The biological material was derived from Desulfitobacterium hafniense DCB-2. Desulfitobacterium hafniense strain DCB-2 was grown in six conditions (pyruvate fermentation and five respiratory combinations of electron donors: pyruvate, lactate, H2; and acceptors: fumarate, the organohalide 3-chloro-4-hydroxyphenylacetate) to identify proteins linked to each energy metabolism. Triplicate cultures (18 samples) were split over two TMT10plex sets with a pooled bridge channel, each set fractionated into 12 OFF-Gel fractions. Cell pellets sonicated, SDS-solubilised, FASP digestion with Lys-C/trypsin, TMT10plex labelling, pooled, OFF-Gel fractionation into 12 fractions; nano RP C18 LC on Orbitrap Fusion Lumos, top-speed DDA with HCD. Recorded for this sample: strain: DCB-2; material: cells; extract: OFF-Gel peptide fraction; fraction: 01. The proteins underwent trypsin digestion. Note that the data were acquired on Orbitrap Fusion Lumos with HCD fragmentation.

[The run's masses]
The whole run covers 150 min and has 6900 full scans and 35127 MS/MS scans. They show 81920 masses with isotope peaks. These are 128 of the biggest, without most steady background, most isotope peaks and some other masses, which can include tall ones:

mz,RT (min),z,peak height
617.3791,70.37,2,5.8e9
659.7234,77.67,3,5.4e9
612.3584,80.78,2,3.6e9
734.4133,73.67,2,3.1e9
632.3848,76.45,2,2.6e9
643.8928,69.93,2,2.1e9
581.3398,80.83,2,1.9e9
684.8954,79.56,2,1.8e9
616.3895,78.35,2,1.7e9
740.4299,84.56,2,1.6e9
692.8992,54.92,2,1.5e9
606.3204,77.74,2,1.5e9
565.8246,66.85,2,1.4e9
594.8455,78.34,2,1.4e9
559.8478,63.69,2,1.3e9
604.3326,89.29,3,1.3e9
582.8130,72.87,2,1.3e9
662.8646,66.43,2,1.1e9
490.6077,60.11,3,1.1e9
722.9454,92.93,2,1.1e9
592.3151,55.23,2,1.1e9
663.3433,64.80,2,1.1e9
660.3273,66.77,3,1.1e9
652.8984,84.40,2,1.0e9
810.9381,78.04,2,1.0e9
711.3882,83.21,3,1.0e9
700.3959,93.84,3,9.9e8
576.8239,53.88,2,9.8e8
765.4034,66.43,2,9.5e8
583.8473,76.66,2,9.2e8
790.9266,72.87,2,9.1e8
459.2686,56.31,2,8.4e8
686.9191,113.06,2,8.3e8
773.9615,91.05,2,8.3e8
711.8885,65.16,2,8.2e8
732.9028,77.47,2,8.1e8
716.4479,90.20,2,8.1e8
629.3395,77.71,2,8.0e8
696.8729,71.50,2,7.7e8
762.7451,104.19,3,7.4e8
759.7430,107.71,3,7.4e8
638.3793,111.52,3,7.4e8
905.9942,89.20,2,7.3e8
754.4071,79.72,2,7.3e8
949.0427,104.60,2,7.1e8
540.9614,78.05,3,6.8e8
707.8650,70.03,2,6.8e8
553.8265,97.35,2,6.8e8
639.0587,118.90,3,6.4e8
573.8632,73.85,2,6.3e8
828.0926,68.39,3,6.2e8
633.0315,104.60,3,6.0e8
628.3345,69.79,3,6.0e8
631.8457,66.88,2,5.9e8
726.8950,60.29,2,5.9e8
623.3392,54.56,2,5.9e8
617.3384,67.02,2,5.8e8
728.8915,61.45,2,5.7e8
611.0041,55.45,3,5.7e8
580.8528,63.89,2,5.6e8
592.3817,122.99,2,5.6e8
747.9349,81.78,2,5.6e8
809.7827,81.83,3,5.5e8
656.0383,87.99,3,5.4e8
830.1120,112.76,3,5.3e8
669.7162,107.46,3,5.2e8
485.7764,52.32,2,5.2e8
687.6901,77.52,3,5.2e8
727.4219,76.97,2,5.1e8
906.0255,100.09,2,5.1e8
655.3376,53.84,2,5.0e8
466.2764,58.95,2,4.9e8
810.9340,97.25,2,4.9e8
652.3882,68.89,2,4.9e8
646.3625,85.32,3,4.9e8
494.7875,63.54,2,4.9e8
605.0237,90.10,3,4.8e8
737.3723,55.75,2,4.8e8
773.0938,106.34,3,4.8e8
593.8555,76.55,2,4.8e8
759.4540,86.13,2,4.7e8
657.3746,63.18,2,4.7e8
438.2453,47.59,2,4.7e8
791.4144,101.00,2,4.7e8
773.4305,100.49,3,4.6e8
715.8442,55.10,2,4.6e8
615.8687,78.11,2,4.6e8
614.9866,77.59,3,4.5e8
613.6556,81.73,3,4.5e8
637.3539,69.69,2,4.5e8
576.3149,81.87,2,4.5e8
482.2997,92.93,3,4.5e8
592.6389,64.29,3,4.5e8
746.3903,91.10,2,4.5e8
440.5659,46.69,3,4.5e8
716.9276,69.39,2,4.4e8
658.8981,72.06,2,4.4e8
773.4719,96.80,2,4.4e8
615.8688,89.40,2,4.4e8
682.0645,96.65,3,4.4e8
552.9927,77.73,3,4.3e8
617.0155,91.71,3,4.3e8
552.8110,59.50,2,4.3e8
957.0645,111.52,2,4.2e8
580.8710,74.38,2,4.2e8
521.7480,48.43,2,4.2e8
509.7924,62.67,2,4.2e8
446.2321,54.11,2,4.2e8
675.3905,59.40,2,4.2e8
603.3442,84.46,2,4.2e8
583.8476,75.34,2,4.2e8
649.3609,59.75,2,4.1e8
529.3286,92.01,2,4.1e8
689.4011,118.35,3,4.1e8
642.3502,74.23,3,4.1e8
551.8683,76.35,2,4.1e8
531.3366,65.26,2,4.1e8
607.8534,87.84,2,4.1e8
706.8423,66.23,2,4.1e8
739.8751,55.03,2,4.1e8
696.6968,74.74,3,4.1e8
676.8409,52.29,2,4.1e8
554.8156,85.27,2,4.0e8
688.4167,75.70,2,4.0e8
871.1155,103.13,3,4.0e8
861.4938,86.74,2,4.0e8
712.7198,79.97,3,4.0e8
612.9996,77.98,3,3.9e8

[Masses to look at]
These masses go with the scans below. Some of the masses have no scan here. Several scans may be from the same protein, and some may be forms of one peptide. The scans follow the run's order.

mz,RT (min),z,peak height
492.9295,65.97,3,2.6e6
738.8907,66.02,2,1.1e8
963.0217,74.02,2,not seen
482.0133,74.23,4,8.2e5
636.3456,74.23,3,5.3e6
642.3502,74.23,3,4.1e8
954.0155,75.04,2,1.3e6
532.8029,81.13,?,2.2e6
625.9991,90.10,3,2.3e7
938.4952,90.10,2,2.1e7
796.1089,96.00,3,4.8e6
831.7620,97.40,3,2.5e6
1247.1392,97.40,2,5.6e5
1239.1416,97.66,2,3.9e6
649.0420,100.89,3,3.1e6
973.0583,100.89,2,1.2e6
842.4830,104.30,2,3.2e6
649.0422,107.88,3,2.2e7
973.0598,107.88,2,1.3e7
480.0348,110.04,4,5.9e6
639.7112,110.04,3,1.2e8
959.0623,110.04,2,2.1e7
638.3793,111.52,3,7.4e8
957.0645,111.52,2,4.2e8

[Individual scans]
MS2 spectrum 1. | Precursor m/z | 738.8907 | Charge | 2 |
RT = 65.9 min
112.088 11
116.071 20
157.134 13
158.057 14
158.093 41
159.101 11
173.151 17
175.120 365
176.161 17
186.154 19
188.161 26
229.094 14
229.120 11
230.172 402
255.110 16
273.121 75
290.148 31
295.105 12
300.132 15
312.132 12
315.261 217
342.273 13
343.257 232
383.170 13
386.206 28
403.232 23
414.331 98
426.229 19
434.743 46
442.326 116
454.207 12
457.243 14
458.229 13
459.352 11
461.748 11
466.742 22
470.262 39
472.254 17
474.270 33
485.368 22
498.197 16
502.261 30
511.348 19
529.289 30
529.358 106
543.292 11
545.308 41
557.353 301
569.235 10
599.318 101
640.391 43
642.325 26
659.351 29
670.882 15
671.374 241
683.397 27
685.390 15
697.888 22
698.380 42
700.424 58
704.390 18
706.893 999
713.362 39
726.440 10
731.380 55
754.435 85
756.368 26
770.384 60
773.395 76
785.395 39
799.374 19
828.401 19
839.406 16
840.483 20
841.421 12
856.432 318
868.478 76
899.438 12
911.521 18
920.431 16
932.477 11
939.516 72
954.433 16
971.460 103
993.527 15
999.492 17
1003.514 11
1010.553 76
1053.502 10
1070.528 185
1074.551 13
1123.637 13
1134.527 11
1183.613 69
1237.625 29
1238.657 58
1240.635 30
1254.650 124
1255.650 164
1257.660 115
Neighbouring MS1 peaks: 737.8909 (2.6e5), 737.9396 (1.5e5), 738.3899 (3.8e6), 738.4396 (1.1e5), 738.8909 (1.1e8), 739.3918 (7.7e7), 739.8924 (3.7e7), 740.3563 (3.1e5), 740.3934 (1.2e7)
Possible sequences:
- (+229.16)-IVDM(+15.99)NNAAIDR (prob. 99%)
Protein: Pyruvate:ferredoxin oxidoreductase (Dhaf_0054, B8FY18)
Peaks accounted for:
112.088,imm(R-NH3)
158.093,y1-NH3
175.120,y1
230.172,intact tag
273.121,y2-NH3
290.148,y2
300.132,int(NNA)
315.261,a1
343.257,b1
386.206,y3-NH3
403.232,y3
414.331,a2
442.326,b2
457.243,y4-NH3
474.270,y4
529.358,a3
545.308,y5
557.353,b3
640.391,b4-CH4SO
642.325,y6-NH3
659.351,y6
704.390,b4
706.893,prec-CH4SO²⁺
754.435,b5-CH4SO
756.368,y7-NH3
773.395,y7
856.432,y8-CH4SO
868.478,b6-CH4SO
920.431,y8
932.477,b6
939.516,b7-CH4SO
971.460,y9-CH4SO
1003.514,b7
1010.553,b8-CH4SO
1070.528,y10-CH4SO
1074.551,b8
1123.637,b9-CH4SO
1134.527,y10
1238.657,b10-CH4SO

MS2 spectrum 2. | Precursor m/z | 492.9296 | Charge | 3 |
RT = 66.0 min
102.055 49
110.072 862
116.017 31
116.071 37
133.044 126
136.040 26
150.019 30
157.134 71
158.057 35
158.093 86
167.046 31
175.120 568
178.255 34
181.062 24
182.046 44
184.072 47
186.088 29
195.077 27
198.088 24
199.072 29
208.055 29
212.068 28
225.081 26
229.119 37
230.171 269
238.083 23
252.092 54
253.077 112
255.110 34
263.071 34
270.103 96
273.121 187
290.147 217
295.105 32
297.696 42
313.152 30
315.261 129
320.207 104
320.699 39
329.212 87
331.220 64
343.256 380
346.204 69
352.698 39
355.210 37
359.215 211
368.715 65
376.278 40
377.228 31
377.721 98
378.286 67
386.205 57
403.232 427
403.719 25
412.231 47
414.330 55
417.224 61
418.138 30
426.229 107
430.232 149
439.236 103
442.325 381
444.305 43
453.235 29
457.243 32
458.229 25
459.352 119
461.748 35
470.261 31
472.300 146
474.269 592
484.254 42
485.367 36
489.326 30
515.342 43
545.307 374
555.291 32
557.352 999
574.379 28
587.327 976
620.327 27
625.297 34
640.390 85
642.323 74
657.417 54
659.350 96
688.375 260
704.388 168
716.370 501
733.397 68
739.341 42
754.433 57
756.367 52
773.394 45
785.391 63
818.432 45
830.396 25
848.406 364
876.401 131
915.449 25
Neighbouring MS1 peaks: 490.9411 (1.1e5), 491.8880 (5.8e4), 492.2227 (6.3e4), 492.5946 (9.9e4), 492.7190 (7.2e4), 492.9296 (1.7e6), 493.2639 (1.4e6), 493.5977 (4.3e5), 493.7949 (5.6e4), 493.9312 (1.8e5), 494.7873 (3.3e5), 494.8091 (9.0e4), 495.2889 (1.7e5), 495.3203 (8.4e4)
Same neutral mass as scan 1, at another charge and at about the same time. Shared peaks include scan 1's b4, y1, y2, y3, y4, y5, y6 and y7.
Possible sequences:
- (+229.16)-IVDM(+15.99)NNAAIDR (prob. 99%)
Protein: Pyruvate:ferredoxin oxidoreductase (Dhaf_0054, B8FY18)
Peaks accounted for:
158.093,y1-NH3
175.120,y1
186.088,int(NA)
229.119,int(ID)
230.171,intact tag
263.071,int(DM(+15.99))
273.121,y2-NH3
290.147,y2
315.261,a1
343.256,b1
386.205,y3-NH3
403.232,y3
414.330,a2
442.325,b2
457.243,y4-NH3
474.269,y4
545.307,y5
557.352,b3
640.390,b4-CH4SO
642.323,y6-NH3
659.350,y6
704.388,b4
754.433,b5-CH4SO
756.367,y7-NH3
773.394,y7
818.432,b5
915.449,b6-NH3

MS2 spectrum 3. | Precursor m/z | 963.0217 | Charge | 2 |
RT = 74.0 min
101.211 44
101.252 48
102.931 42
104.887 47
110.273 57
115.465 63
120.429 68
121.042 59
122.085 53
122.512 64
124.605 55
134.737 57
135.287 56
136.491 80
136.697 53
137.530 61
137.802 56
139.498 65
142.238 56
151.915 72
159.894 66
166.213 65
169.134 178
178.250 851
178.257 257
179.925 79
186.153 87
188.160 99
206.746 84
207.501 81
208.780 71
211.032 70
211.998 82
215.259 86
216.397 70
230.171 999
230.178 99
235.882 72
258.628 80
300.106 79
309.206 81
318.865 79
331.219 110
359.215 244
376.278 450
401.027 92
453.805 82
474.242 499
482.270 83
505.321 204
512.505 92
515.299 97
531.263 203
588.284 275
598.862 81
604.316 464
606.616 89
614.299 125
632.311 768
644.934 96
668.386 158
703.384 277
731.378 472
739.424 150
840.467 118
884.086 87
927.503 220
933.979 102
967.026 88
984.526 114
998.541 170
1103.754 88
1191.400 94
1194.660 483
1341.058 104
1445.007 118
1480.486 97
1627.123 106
Possible sequences:
- (+229.16)-EDGTVPVGTTAYEK(+229.16) (prob. 99%)
Protein: Pyruvate:ferredoxin oxidoreductase (Dhaf_0054, B8FY18)
Peaks accounted for:
230.171,intact tag
331.219,a1
359.215,b1
376.278,y1
474.242,b2
505.321,y2
531.263,b3
604.316,a4
614.299,b4-H2O
632.311,b4
668.386,y3
703.384,a5
731.378,b5
739.424,y4
840.467,y5
927.503,b7
984.526,b8
998.541,y7
1194.660,y9

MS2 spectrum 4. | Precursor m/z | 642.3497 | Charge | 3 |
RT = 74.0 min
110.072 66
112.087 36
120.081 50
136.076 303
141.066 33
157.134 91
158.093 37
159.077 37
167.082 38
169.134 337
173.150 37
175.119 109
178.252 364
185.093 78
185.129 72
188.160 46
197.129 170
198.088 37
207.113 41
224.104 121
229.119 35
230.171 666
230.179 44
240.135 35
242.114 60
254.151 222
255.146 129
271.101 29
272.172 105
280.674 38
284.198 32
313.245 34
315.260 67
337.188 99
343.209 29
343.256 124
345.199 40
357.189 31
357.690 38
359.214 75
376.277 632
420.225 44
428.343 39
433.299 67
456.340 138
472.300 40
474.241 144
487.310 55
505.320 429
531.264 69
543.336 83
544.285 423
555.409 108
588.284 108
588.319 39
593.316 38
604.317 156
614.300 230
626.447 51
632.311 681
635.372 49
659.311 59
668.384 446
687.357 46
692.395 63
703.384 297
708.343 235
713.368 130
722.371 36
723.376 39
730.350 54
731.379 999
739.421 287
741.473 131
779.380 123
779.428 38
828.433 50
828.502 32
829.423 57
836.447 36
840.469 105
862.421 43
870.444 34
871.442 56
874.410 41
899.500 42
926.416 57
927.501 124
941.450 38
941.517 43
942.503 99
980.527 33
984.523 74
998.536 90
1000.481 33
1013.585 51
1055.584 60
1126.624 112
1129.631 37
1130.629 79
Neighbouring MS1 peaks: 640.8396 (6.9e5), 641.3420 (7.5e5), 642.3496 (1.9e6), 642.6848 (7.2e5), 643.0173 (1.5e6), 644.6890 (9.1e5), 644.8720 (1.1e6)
The same neutral mass as scan 3, in a different charge state and at about the same time. The peaks in common include scan 3's b7, b8, y1, y2, y3, y4, y5 and y7.
Possible sequences:
- (+229.16)-EDGTVPVGTTAYEK(+229.16) (prob. 99%)
Protein: Pyruvate:ferredoxin oxidoreductase (Dhaf_0054, B8FY18)
Peaks accounted for:
136.076,imm(Y)
141.066,int(GT-H2O)
159.077,int(GT)
169.134,int(VP-CO)
197.129,int(VP)
230.171,intact tag
254.151,int(PVG)
359.214,b1
376.277,y1
474.241,b2
487.310,y2-H2O
505.320,y2
531.264,b3
604.317,a4
614.300,b4-H2O
632.311,b4
668.384,y3
703.384,a5
713.368,b5-H2O
731.379,b5
739.421,y4
828.433,b6
840.469,y5
899.500,a7
927.501,b7
941.517,y6
980.527,y7-H2O
984.523,b8
998.536,y7

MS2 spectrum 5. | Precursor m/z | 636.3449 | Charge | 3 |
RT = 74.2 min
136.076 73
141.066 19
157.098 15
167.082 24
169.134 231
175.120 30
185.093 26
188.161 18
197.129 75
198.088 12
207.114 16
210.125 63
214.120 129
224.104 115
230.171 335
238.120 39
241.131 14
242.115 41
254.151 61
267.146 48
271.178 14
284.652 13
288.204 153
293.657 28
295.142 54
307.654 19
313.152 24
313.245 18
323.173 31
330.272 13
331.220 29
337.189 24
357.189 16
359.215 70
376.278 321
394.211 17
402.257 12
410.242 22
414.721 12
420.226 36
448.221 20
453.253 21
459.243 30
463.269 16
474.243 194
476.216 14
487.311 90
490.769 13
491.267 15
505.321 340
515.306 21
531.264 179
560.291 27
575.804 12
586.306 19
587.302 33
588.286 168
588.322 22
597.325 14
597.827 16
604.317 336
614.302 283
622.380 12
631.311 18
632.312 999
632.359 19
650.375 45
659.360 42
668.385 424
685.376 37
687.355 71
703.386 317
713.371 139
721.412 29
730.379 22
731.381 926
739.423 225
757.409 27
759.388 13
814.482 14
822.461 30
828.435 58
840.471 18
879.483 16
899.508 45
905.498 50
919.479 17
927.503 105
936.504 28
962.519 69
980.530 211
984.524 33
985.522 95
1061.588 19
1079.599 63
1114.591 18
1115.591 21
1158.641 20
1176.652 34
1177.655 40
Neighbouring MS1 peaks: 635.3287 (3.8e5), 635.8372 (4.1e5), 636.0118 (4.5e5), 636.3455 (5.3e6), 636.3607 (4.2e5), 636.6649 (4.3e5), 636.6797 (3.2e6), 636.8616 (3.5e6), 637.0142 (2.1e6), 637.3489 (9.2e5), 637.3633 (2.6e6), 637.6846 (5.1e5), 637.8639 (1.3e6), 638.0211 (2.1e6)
Relative to scan 4, the neutral mass is about 18.01 Da lighter. Recurring here: that scan's b6, b7, b8, y1, y2, y3, y4 and y5. Shifted by that mass: scan 4's y7 to 980.530.
Possible sequences:
- (+229.16)-EDGTVPVGT(-18.01)TAYEK(+229.16) (prob. 75%)
- (+229.16)-EDGTVPVGTT(-18.01)AYEK(+229.16) (prob. 15%)
These differ only in where the modification sits.
Protein: Pyruvate:ferredoxin oxidoreductase (Dhaf_0054, B8FY18)
Peaks accounted for, assuming the first:
136.076,imm(Y)
141.066,int(GT(-18.01))
157.098,int(VG)
167.082,int(T(-18.01)T-H2O)
169.134,int(VP-CO)
185.093,int(T(-18.01)T)
197.129,int(VP)
224.104,int(GT(-18.01)T-H2O)
230.171,intact tag
242.115,int(GT(-18.01)T)
254.151,int(PVG)
313.152,int(GT(-18.01)TA)
331.220,a1
337.189,int(PVGT(-18.01))
359.215,b1
376.278,y1
453.253,y6-H2O²⁺
474.243,b2
487.311,y2-H2O
490.769,y7²⁺
491.267,y7²⁺ iso1
505.321,y2
531.264,b3
604.317,a4
614.302,b4-H2O
632.312,b4
650.375,y3-H2O
668.385,y3
703.386,a5
713.371,b5-H2O
721.412,y4-H2O
731.381,b5
739.423,y4
822.461,y5-H2O
828.435,b6
840.471,y5
899.508,a7
905.498,y6-H2O
927.503,b7
962.519,y7-H2O
980.530,y7
984.524,b8
1061.588,y8-H2O
1079.599,y8
1158.641,y9-H2O
1176.652,y9
1177.655,y9 iso1

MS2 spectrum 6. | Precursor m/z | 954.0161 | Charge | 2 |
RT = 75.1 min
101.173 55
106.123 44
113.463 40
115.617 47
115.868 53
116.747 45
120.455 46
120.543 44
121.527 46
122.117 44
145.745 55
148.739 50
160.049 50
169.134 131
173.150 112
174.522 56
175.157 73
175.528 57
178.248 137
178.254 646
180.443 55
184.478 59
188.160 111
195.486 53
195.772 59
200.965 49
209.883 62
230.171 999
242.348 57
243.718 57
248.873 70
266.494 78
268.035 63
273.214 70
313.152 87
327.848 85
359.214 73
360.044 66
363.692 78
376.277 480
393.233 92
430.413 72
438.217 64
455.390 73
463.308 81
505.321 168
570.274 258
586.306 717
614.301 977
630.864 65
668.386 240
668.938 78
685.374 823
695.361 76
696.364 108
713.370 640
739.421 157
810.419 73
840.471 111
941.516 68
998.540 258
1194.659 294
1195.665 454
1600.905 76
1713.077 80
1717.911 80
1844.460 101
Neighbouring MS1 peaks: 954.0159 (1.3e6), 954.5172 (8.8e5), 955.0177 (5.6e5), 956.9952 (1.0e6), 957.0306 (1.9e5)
Against scan 4, this peptide measures about 18.01 Da lighter. Recurring here: scan 4's b1, y1, y2, y3, y4, y5, y6 and y7. Shifted by that mass: scan 4's b4 to 614.301, b5 to 713.370, b6 to 810.419.
Possible sequences:
- (+229.16)-ED(-18.01)GTVPVGTTAYEK(+229.16) (prob. 60%)
- (+229.16)-EDGT(-18.01)VPVGTTAYEK(+229.16) (prob. 30%)
These differ only in where the modification sits.
Protein: Pyruvate:ferredoxin oxidoreductase (Dhaf_0054, B8FY18)
Peaks accounted for, assuming the first:
230.171,intact tag
359.214,b1
376.277,y1
438.217,b2-H2O
505.321,y2
586.306,a4
614.301,b4
668.386,y3
685.374,a5
695.361,b5-H2O
713.370,b5
739.421,y4
810.419,b6
840.471,y5
941.516,y6
998.540,y7
1194.659,y9

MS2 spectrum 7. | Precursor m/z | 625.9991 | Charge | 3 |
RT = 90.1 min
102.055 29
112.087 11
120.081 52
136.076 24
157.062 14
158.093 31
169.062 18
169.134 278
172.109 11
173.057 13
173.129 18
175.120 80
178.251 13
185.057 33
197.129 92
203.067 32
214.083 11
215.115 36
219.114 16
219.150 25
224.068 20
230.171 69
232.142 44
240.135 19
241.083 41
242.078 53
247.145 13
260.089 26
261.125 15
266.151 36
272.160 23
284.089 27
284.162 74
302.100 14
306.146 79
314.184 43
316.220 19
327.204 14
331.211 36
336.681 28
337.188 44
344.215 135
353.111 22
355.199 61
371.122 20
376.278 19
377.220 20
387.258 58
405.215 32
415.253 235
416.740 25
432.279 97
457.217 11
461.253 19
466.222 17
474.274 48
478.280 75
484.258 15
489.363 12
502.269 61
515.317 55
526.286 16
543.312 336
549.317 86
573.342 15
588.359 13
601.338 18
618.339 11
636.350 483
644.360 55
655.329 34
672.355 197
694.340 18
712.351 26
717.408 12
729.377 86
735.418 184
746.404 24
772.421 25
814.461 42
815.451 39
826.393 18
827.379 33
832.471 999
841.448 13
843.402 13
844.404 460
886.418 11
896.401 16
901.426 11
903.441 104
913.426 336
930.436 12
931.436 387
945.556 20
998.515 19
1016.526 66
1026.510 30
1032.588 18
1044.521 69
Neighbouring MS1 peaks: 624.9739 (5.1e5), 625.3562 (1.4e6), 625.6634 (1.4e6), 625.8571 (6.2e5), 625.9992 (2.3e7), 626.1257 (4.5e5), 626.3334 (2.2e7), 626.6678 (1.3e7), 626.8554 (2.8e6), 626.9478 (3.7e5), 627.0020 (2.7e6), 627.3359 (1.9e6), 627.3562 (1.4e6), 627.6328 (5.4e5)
Possible sequences:
- (+229.16)-NAQEGDSLPVSAFVGR (prob. 99%)
Protein: Pyruvate:ferredoxin oxidoreductase (Dhaf_0054, B8FY18)
Peaks accounted for:
102.055,imm(E)
112.087,imm(R-NH3)
120.081,imm(F)
158.093,y1-NH3
169.134,int(PV-CO)
173.057,int(GD)
175.120,y1
185.057,int(DS-H2O)
197.129,int(PV)
203.067,int(DS)
215.115,y2-NH3
219.114,int(AF)
219.150,int(FV-CO)
230.171,intact tag
232.142,y2
242.078,int(GDS-H2O)
247.145,int(FV)
260.089,int(GDS)
266.151,int(PVS-H2O)
284.089,int(EGD-H2O)
284.162,int(PVS)
302.100,int(EGD)
306.146,int(SAF)
314.184,y3-NH3
316.220,a1
331.211,y3
344.215,b1
355.199,int(PVSA)
387.258,a2
405.215,int(VSAF)
415.253,b2
416.740,y8²⁺
461.253,y4-NH3
478.280,y4
502.269,int(PVSAF)
515.317,a3
526.286,b3-NH3
543.312,b3
549.317,y5
601.338,int(PVSAFV)
618.339,y6-H2O
636.350,y6
644.360,a4
655.329,b4-NH3
672.355,b4
712.351,b5-NH3
717.408,y7-H2O
729.377,b5
735.418,y7
814.461,y8-H2O
815.451,y8-NH3
826.393,b6-H2O
827.379,b6-NH3
832.471,y8
844.404,b6
903.441,a7
913.426,b7-H2O
931.436,b7
945.556,y9
1016.526,a8
1026.510,b8-H2O
1032.588,y10
1044.521,b8

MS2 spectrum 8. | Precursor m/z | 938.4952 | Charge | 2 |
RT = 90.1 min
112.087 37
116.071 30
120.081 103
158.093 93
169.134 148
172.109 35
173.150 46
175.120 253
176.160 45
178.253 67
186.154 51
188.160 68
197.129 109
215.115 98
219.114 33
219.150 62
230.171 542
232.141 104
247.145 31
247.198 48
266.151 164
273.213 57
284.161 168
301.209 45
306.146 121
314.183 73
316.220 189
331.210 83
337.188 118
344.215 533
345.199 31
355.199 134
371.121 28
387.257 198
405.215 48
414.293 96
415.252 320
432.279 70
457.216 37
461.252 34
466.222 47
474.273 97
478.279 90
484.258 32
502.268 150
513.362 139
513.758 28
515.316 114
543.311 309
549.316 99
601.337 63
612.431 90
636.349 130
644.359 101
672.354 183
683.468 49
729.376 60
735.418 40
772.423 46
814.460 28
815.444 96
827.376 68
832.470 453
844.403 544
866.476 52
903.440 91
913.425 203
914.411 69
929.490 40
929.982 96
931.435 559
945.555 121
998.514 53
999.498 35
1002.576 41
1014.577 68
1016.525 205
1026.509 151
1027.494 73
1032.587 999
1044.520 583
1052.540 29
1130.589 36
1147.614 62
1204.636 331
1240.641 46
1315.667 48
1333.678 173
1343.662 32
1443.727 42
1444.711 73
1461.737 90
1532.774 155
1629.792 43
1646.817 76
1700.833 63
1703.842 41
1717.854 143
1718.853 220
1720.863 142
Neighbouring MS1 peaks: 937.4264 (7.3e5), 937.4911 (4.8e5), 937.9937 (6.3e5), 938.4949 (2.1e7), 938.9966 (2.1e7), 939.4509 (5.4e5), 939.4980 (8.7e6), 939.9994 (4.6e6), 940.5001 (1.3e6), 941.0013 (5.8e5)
Same neutral mass as scan 7, at another charge and at about the same time. Recurring here: scan 7's y3, y4, y5, y6, y7, y8, y9 and y10.
Possible sequences:
- (+229.16)-NAQEGDSLPVSAFVGR (prob. 99%)
Protein: Pyruvate:ferredoxin oxidoreductase (Dhaf_0054, B8FY18)
Peaks accounted for:
112.087,imm(R-NH3)
120.081,imm(F)
158.093,y1-NH3
169.134,int(PV-CO)
175.120,y1
197.129,int(PV)
215.115,y2-NH3
219.114,int(AF)
219.150,int(FV-CO)
230.171,intact tag
232.141,y2
247.145,int(FV)
266.151,int(PVS-H2O)
284.161,int(PVS)
306.146,int(SAF)
314.183,y3-NH3
316.220,a1
331.210,y3
344.215,b1
355.199,int(PVSA)
387.257,a2
405.215,int(VSAF)
415.252,b2
461.252,y4-NH3
478.279,y4
502.268,int(PVSAF)
515.316,a3
543.311,b3
549.316,y5
601.337,int(PVSAFV)
636.349,y6
644.359,a4
672.354,b4
729.376,b5
735.418,y7
814.460,y8-H2O
815.444,y8-NH3
827.376,b6-NH3
832.470,y8
844.403,b6
903.440,a7
913.425,b7-H2O
914.411,b7-NH3
929.490,prec-H2O²⁺
929.982,prec-NH3²⁺
931.435,b7
945.555,y9
1014.577,y10-H2O
1016.525,a8
1026.509,b8-H2O
1027.494,b8-NH3
1032.587,y10
1044.520,b8
1130.589,y11-NH3
1147.614,y11
1204.636,y12
1240.641,b10
1315.667,y13-H2O
1333.678,y13
1443.727,y14-H2O
1444.711,y14-NH3
1461.737,y14
1532.774,y15

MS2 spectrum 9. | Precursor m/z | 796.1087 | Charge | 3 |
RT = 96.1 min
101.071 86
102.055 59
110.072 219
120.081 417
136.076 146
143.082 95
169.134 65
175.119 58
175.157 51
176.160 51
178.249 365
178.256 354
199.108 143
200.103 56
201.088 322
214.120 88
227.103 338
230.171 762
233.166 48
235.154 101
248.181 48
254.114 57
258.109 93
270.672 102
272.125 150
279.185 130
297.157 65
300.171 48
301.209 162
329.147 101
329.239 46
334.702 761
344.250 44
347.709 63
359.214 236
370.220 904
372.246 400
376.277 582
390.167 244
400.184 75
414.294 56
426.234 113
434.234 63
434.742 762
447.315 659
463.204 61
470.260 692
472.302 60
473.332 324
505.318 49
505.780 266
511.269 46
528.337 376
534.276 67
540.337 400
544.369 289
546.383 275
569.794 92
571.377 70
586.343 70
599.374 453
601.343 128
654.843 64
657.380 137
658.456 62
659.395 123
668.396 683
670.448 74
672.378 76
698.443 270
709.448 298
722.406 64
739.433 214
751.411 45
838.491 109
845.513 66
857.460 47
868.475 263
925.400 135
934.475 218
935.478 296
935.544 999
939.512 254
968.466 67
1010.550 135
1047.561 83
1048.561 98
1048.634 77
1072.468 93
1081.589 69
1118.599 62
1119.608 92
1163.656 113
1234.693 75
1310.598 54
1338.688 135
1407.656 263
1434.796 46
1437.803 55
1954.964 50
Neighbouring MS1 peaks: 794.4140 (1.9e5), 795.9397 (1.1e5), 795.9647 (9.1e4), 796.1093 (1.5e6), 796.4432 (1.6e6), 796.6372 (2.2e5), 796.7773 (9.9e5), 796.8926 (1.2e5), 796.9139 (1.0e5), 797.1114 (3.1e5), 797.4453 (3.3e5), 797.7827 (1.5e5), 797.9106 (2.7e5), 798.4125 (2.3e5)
Possible sequences:
- (+229.16)-AAPAQAEAAAAADLPEYVAK(+229.16) (prob. 99%)
Protein: Pyruvate:ferredoxin oxidoreductase (Dhaf_0054, B8FY18)
Peaks accounted for:
101.071,imm(Q)
102.055,imm(E)
136.076,imm(Y)
214.120,int(AAA)
230.171,intact tag
254.114,int(AEA-H2O)
258.109,int(AAD)
272.125,int(AEA)
297.157,int(PAQ)
301.209,b1
329.147,int(QAE)
344.250,a2
372.246,b2
376.277,y1
390.167,int(PEY)
400.184,int(AQAE)
447.315,y2
540.337,b4
546.383,y3
668.396,b5
709.448,y4
722.406,b6-NH3
739.433,b6
751.411,y13-NH3²⁺
838.491,y5
868.475,b7
935.544,y6
939.512,b8
1010.550,b9
1048.634,y7
1081.589,b10
1163.656,y8
1234.693,y9
1338.688,b13

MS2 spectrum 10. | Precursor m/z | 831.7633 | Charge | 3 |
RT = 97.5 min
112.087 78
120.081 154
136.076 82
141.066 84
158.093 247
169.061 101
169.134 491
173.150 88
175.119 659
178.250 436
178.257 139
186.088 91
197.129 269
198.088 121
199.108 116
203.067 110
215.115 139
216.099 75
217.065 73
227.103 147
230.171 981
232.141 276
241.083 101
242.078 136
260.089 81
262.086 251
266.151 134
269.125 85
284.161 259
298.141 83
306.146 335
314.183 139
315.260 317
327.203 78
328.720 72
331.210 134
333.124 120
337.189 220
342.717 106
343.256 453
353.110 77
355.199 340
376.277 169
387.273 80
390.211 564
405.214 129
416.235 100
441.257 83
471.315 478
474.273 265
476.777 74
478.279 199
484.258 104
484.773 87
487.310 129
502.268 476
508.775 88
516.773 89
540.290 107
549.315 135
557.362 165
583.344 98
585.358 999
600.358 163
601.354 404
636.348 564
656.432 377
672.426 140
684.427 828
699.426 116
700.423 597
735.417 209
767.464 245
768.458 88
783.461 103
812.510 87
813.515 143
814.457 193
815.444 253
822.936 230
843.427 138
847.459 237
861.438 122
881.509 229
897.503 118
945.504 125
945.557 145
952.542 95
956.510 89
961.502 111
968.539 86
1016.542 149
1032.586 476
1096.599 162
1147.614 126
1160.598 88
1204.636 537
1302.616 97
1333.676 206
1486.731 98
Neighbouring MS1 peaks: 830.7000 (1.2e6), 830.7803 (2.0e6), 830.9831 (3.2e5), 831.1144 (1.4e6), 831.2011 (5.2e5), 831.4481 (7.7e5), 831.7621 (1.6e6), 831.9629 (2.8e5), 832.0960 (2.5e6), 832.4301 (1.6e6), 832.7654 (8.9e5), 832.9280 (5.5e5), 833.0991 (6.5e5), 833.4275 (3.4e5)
Compared with scan 8, the neutral mass is about 617.29 Da heavier. Shared peaks include that scan's y5, y6, y7, y9, y10, y11, y12 and y13. Shifted by that mass: scan 8's b1 to 961.502 (b6 here), b3 to 1160.598 (b8 here).
Possible sequences:
- (+229.16)-IQNVM(+31.99)NAQEGDSLPVSAFVGR (prob. 90%)
Protein: Pyruvate:ferredoxin oxidoreductase (Dhaf_0054, B8FY18)
Peaks accounted for:
112.087,imm(R-NH3)
120.081,imm(F)
158.093,y1-NH3
175.119,y1
215.115,y2-NH3
230.171,intact tag
232.141,y2
242.078,int(GDS-H2O)
260.089,int(GDS)
266.151,int(PVS-H2O)
284.161,int(PVS)
306.146,int(SAF)
314.183,y3-NH3
315.260,a1
331.210,y3
343.256,b1
355.199,int(PVSA)
405.214,int(VSAF)
471.315,b2
478.279,y4
502.268,int(PVSAF)
549.315,y5
557.362,a3
585.358,b3
636.348,y6
656.432,a4
684.427,b4
735.417,y7
814.457,y8-H2O
815.444,y8-NH3
847.459,b5
945.557,y9
961.502,b6
1032.586,y10
1147.614,y11
1160.598,b8
1204.636,y12
1333.676,y13

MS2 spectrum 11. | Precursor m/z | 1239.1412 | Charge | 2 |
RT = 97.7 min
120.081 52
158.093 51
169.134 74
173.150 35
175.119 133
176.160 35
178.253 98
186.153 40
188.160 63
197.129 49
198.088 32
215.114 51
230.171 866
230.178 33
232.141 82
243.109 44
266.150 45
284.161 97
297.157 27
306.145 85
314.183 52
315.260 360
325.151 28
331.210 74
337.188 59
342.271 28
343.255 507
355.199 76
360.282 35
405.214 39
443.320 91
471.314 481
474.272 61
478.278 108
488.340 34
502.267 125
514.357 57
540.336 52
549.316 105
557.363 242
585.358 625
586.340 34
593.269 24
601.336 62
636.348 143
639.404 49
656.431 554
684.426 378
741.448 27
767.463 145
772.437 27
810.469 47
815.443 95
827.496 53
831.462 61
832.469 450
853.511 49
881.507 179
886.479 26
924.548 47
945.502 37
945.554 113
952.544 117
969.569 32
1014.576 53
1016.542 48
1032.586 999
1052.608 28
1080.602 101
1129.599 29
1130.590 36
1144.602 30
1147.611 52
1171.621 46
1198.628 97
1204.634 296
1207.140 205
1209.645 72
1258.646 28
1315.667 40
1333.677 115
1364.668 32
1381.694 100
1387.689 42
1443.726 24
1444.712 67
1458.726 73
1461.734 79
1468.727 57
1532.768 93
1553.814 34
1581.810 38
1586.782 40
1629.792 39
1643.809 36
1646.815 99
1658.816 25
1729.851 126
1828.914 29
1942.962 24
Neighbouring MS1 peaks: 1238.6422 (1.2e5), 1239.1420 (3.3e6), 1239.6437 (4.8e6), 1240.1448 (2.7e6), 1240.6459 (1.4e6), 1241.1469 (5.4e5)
Compared with scan 10, this peptide measures about 16.00 Da lighter. Shared peaks include that scan's y4, y5, y6, y9, y10, y11, y12 and y13. Shifted by that mass: that scan's b5 to 831.462, b6 to 945.502, b8 to 1144.602.
Possible sequences:
- (+229.16)-IQNVM(+15.99)NAQEGDSLPVSAFVGR (prob. 99%)
Protein: Pyruvate:ferredoxin oxidoreductase (Dhaf_0054, B8FY18)
Peaks accounted for:
120.081,imm(F)
158.093,y1-NH3
169.134,int(PV-CO)
175.119,y1
197.129,int(PV)
215.114,y2-NH3
230.171,intact tag
232.141,y2
243.109,int(QN)
266.150,int(PVS-H2O)
284.161,int(PVS)
306.145,int(SAF)
314.183,y3-NH3
315.260,a1
331.210,y3
343.255,b1
355.199,int(PVSA)
405.214,int(VSAF)
443.320,a2
471.314,b2
478.278,y4
502.267,int(PVSAF)
549.316,y5
557.363,a3
585.358,b3
601.336,int(PVSAFV)
636.348,y6
656.431,a4
684.426,b4
767.463,b5-CH4SO
815.443,y8-NH3
831.462,b5
832.469,y8
881.507,b6-CH4SO
945.502,b6
945.554,y9
952.544,b7-CH4SO
1014.576,y10-H2O
1016.542,b7
1032.586,y10
1080.602,b8-CH4SO
1129.599,y11-H2O
1130.590,y11-NH3
1144.602,b8
1147.611,y11
1204.634,y12
1207.140,prec-CH4SO²⁺
1209.645,b9-CH4SO
1315.667,y13-H2O
1333.677,y13
1381.694,b11-CH4SO
1443.726,y14-H2O
1444.712,y14-NH3
1461.734,y14
1468.727,b12-CH4SO
1532.768,y15
1581.810,b13-CH4SO
1629.792,y16-NH3
1646.815,y16
1729.851,y17-CH4SO
1828.914,y18-CH4SO
1942.962,y19-CH4SO

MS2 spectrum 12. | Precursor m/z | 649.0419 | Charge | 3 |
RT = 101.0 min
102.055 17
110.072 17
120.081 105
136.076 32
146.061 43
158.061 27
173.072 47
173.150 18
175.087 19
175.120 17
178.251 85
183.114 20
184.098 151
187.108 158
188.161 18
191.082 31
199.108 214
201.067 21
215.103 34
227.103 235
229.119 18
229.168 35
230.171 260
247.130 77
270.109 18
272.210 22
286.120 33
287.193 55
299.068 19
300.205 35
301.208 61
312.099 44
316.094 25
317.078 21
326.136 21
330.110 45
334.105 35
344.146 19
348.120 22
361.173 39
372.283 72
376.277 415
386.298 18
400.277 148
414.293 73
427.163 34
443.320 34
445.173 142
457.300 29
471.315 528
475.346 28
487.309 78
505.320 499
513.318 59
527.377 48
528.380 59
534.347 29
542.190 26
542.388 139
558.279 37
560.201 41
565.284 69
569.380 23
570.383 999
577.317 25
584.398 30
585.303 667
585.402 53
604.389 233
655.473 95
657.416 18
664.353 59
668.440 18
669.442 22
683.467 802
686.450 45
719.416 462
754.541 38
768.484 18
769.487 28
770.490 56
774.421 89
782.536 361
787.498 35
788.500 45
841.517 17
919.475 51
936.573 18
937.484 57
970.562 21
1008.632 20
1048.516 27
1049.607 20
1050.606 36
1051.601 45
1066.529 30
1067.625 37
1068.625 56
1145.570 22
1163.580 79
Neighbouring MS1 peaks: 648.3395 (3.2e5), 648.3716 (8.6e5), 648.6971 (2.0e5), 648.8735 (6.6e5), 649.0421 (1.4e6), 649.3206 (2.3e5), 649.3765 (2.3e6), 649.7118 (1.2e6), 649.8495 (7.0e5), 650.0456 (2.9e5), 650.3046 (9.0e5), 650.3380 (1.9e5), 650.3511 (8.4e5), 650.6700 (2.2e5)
Possible sequences:
- (+229.16)-GIAVIVPEW(+31.99)DVEK(+229.16) (prob. 90%)
Protein: Pyruvate:ferredoxin oxidoreductase (Dhaf_0054, B8FY18)
Peaks accounted for:
102.055,imm(E)
187.108,int(DV-CO)
199.108,int(PE-CO)
215.103,int(DV)
227.103,int(PE)
229.119,int(VE)
230.171,intact tag
287.193,b1
326.136,int(DVE-H2O)
330.110,int(EW(+31.99)-H2O)
334.105,int(W(+31.99)D)
344.146,int(DVE)
348.120,int(EW(+31.99))
372.283,a2
376.277,y1
400.277,b2
427.163,int(PEW(+31.99)-H2O)
443.320,a3
445.173,int(PEW(+31.99))
471.315,b3
487.309,y2-H2O
505.320,y2
542.388,a4
560.201,int(PEW(+31.99)D)
570.383,b4
604.389,y3
655.473,a5
683.467,b5
719.416,y4
754.541,a6
782.536,b6
919.475,y5-H2O
937.484,y5
1008.632,b8
1048.516,y6-H2O
1066.529,y6
1145.570,y7-H2O
1163.580,y7

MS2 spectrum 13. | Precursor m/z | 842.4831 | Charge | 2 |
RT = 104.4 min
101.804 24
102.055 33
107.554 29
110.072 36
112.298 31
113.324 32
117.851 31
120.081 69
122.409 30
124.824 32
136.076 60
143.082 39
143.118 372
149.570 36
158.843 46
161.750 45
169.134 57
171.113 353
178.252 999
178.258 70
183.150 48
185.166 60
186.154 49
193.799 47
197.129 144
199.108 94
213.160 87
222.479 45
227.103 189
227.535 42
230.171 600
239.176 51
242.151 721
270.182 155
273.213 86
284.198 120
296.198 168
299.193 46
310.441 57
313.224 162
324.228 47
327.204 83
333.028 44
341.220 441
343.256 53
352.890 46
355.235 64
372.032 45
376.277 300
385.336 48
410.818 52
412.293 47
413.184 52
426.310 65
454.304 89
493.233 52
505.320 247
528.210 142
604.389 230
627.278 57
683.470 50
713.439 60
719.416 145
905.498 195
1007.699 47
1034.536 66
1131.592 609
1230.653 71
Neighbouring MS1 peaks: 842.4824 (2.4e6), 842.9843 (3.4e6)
Against scan 12, this peptide measures about 261.15 Da lighter. The peaks in common include that scan's y1, y2, y3 and y4.
Possible sequences:
- GIAVIVPEWDVEK(+229.16) (prob. 99%)
Protein: Pyruvate:ferredoxin oxidoreductase (Dhaf_0054, B8FY18)
Peaks accounted for:
102.055,imm(E)
143.118,a2
169.134,int(VP-CO)
171.113,b2
185.166,int(VI-CO)
197.129,int(VP)
199.108,int(PE-CO)
213.160,int(VI)
227.103,int(PE)
230.171,intact tag
242.151,b3
284.198,int(IAV)
313.224,a4
341.220,b4
376.277,y1
413.184,int(PEW)
426.310,a5
454.304,b5
505.320,y2
528.210,int(PEWD)
604.389,y3
627.278,int(PEWDV)
719.416,y4
905.498,y5
1034.536,y6
1131.592,y7
1230.653,y8

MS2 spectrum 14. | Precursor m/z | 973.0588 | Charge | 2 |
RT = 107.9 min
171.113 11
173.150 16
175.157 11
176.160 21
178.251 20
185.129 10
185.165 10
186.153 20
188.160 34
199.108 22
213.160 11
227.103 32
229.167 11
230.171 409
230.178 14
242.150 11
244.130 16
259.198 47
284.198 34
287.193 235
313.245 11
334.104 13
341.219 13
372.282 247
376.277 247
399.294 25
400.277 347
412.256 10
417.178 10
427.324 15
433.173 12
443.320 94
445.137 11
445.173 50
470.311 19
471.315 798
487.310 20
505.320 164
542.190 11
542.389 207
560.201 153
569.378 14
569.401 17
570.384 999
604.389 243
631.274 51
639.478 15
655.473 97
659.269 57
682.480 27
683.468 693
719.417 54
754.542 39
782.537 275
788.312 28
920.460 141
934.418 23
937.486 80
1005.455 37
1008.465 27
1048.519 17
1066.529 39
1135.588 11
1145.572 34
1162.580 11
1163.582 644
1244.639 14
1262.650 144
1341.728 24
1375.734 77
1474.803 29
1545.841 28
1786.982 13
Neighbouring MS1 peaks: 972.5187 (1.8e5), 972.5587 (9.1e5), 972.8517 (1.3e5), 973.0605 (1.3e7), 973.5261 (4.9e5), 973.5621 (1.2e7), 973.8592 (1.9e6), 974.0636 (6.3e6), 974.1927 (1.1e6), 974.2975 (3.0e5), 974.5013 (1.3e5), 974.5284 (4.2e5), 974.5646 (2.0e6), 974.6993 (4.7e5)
The same neutral mass as scan 12, in a different charge state, but 7 min later. Recurring here: that scan's b6, y1, y2, y3, y4, y5, y6 and y7.
Possible sequences:
- (+229.16)-GIAVIVPEW(+31.99)DVEK(+229.16) (prob. 90%)
Protein: Pyruvate:ferredoxin oxidoreductase (Dhaf_0054, B8FY18)
Peaks accounted for:
171.113,int(AV)
185.129,int(IA)
185.165,int(VI-CO)
199.108,int(PE-CO)
213.160,int(VI)
227.103,int(PE)
230.171,intact tag
259.198,a1
284.198,int(IAV)
287.193,b1
334.104,int(W(+31.99)D)
372.282,a2
376.277,y1
400.277,b2
433.173,int(W(+31.99)DV)
443.320,a3
445.173,int(PEW(+31.99))
471.315,b3
487.310,y2-H2O
505.320,y2
542.389,a4
560.201,int(PEW(+31.99)D)
570.384,b4
604.389,y3
655.473,a5
659.269,int(PEW(+31.99)DV)
683.468,b5
719.417,y4
754.542,a6
782.537,b6
788.312,int(PEW(+31.99)DVE)
920.460,y5-NH3
937.486,y5
1048.519,y6-H2O
1066.529,y6
1145.572,y7-H2O
1163.582,y7
1244.639,y8-H2O
1262.650,y8
1341.728,b10
1375.734,y9
1474.803,y10
1545.841,y11

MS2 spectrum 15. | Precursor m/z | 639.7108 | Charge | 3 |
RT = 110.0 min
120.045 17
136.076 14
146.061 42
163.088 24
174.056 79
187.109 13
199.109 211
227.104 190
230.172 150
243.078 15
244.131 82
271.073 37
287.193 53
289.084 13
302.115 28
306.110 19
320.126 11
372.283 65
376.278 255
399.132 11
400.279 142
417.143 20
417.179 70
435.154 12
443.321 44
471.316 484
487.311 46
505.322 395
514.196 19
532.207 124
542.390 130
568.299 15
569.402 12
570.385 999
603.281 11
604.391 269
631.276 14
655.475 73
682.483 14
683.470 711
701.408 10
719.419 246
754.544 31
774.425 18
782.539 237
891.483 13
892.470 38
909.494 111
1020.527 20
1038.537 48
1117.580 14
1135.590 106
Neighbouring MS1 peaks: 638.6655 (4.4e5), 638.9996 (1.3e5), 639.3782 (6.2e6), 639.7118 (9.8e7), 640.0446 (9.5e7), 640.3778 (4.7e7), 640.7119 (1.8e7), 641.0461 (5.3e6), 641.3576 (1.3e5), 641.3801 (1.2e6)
Against scan 13, this peptide measures about 233.16 Da heavier. The peaks in common include that scan's y1, y2, y3 and y4.
Possible sequences:
- (+229.16)-GIAVIVPEW(+3.99)DVEK(+229.16) (prob. 90%)
Protein: Pyruvate:ferredoxin oxidoreductase (Dhaf_0054, B8FY18)
Peaks accounted for:
199.109,int(PE-CO)
227.104,int(PE)
230.172,intact tag
287.193,b1
302.115,int(EW(+3.99)-H2O)
306.110,int(W(+3.99)D)
320.126,int(EW(+3.99))
372.283,a2
376.278,y1
400.279,b2
417.143,int(EW(+3.99)D-H2O)
417.179,int(PEW(+3.99))
435.154,int(EW(+3.99)D)
443.321,a3
471.316,b3
487.311,y2-H2O
505.322,y2
532.207,int(PEW(+3.99)D)
542.390,a4
568.299,y7²⁺
570.385,b4
604.391,y3
631.276,int(PEW(+3.99)DV)
655.475,a5
683.470,b5
701.408,y4-H2O
719.419,y4
754.544,a6
782.539,b6
891.483,y5-H2O
892.470,y5-NH3
909.494,y5
1020.527,y6-H2O
1038.537,y6
1117.580,y7-H2O
1135.590,y7

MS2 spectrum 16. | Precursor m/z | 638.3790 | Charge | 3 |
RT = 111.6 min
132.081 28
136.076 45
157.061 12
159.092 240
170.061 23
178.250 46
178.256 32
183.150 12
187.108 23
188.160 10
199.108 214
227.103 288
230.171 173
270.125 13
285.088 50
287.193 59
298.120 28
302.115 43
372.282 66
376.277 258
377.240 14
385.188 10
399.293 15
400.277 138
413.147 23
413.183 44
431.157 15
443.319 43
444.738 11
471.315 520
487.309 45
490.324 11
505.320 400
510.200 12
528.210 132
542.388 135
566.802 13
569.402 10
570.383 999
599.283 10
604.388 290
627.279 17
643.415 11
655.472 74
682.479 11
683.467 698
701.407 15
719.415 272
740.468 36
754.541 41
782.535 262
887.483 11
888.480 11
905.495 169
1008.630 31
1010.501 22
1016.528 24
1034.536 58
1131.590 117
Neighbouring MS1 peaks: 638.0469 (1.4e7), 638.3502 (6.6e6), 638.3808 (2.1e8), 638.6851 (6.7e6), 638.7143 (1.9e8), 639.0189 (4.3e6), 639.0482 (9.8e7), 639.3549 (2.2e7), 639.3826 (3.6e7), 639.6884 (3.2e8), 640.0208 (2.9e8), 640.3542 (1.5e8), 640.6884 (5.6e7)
Relative to scan 13, this peptide measures about 229.16 Da heavier. Recurring here: scan 13's y1, y2, y3, y4, y5, y6 and y7. Shifted by that mass: scan 13's b2 to 400.277, b3 to 471.315, b4 to 570.383, b5 to 683.467.
Possible sequences:
- (+229.16)-GIAVIVPEWDVEK(+229.16) (prob. 99%)
Protein: Pyruvate:ferredoxin oxidoreductase (Dhaf_0054, B8FY18)
Peaks accounted for:
159.092,imm(W)
199.108,int(PE-CO)
227.103,int(PE)
230.171,intact tag
287.193,b1
302.115,int(WD)
372.282,a2
376.277,y1
400.277,b2
413.147,int(EWD-H2O)
413.183,int(PEW)
431.157,int(EWD)
443.319,a3
444.738,y5-NH3²⁺
471.315,b3
487.309,y2-H2O
505.320,y2
528.210,int(PEWD)
542.388,a4
570.383,b4
604.388,y3
627.279,int(PEWDV)
655.472,a5
683.467,b5
701.407,y4-H2O
719.415,y4
754.541,a6
782.535,b6
887.483,y5-H2O
888.480,y5-H2O iso1
905.495,y5
1008.630,b8
1016.528,y6-H2O
1034.536,y6
1131.590,y7

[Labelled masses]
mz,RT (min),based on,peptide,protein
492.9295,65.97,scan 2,(+229.16)-IVDM(+15.99)NNAAIDR,Pyruvate:ferredoxin oxidoreductase (B8FY18)
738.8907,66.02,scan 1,(+229.16)-IVDM(+15.99)NNAAIDR,Pyruvate:ferredoxin oxidoreductase (B8FY18)
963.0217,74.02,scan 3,(+229.16)-EDGTVPVGTTAYEK(+229.16),Pyruvate:ferredoxin oxidoreductase (B8FY18)
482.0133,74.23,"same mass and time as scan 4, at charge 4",(+229.16)-EDGTVPVGTTAYEK(+229.16),Pyruvate:ferredoxin oxidoreductase (B8FY18)
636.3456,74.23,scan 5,(+229.16)-EDGTVPVGT(-18.01)TAYEK(+229.16) (site uncertain),Pyruvate:ferredoxin oxidoreductase (B8FY18)
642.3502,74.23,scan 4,(+229.16)-EDGTVPVGTTAYEK(+229.16),Pyruvate:ferredoxin oxidoreductase (B8FY18)
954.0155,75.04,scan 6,(+229.16)-ED(-18.01)GTVPVGTTAYEK(+229.16) (site uncertain),Pyruvate:ferredoxin oxidoreductase (B8FY18)
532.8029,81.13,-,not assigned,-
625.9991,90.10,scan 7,(+229.16)-NAQEGDSLPVSAFVGR,Pyruvate:ferredoxin oxidoreductase (B8FY18)
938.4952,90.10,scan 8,(+229.16)-NAQEGDSLPVSAFVGR,Pyruvate:ferredoxin oxidoreductase (B8FY18)
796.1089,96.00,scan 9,(+229.16)-AAPAQAEAAAAADLPEYVAK(+229.16),Pyruvate:ferredoxin oxidoreductase (B8FY18)
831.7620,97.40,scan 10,(+229.16)-IQNVM(+31.99)NAQEGDSLPVSAFVGR,Pyruvate:ferredoxin oxidoreductase (B8FY18)
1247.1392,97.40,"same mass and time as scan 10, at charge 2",(+229.16)-IQNVM(+31.99)NAQEGDSLPVSAFVGR,Pyruvate:ferredoxin oxidoreductase (B8FY18)
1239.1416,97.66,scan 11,(+229.16)-IQNVM(+15.99)NAQEGDSLPVSAFVGR,Pyruvate:ferredoxin oxidoreductase (B8FY18)
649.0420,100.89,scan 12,(+229.16)-GIAVIVPEW(+31.99)DVEK(+229.16),Pyruvate:ferredoxin oxidoreductase (B8FY18)
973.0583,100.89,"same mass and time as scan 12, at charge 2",(+229.16)-GIAVIVPEW(+31.99)DVEK(+229.16),Pyruvate:ferredoxin oxidoreductase (B8FY18)
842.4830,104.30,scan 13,GIAVIVPEWDVEK(+229.16),Pyruvate:ferredoxin oxidoreductase (B8FY18)
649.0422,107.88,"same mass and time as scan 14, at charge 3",(+229.16)-GIAVIVPEW(+31.99)DVEK(+229.16),Pyruvate:ferredoxin oxidoreductase (B8FY18)
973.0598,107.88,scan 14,(+229.16)-GIAVIVPEW(+31.99)DVEK(+229.16),Pyruvate:ferredoxin oxidoreductase (B8FY18)
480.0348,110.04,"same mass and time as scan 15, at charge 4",(+229.16)-GIAVIVPEW(+3.99)DVEK(+229.16),Pyruvate:ferredoxin oxidoreductase (B8FY18)
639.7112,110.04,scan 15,(+229.16)-GIAVIVPEW(+3.99)DVEK(+229.16),Pyruvate:ferredoxin oxidoreductase (B8FY18)
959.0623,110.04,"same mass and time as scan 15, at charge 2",(+229.16)-GIAVIVPEW(+3.99)DVEK(+229.16),Pyruvate:ferredoxin oxidoreductase (B8FY18)
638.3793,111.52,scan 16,(+229.16)-GIAVIVPEWDVEK(+229.16),Pyruvate:ferredoxin oxidoreductase (B8FY18)
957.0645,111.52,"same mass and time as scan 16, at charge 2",(+229.16)-GIAVIVPEWDVEK(+229.16),Pyruvate:ferredoxin oxidoreductase (B8FY18)

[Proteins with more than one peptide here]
- Scans 1, 2, 3, 4, 5, 6, 7, 8, 9, 10, 11, 12, 13, 14, 15 and 16: 6 peptides of Pyruvate:ferredoxin oxidoreductase (Dhaf_0054, B8FY18). These scans cover residues 595-605, 622-676 and 678-690 of its 1176 residues.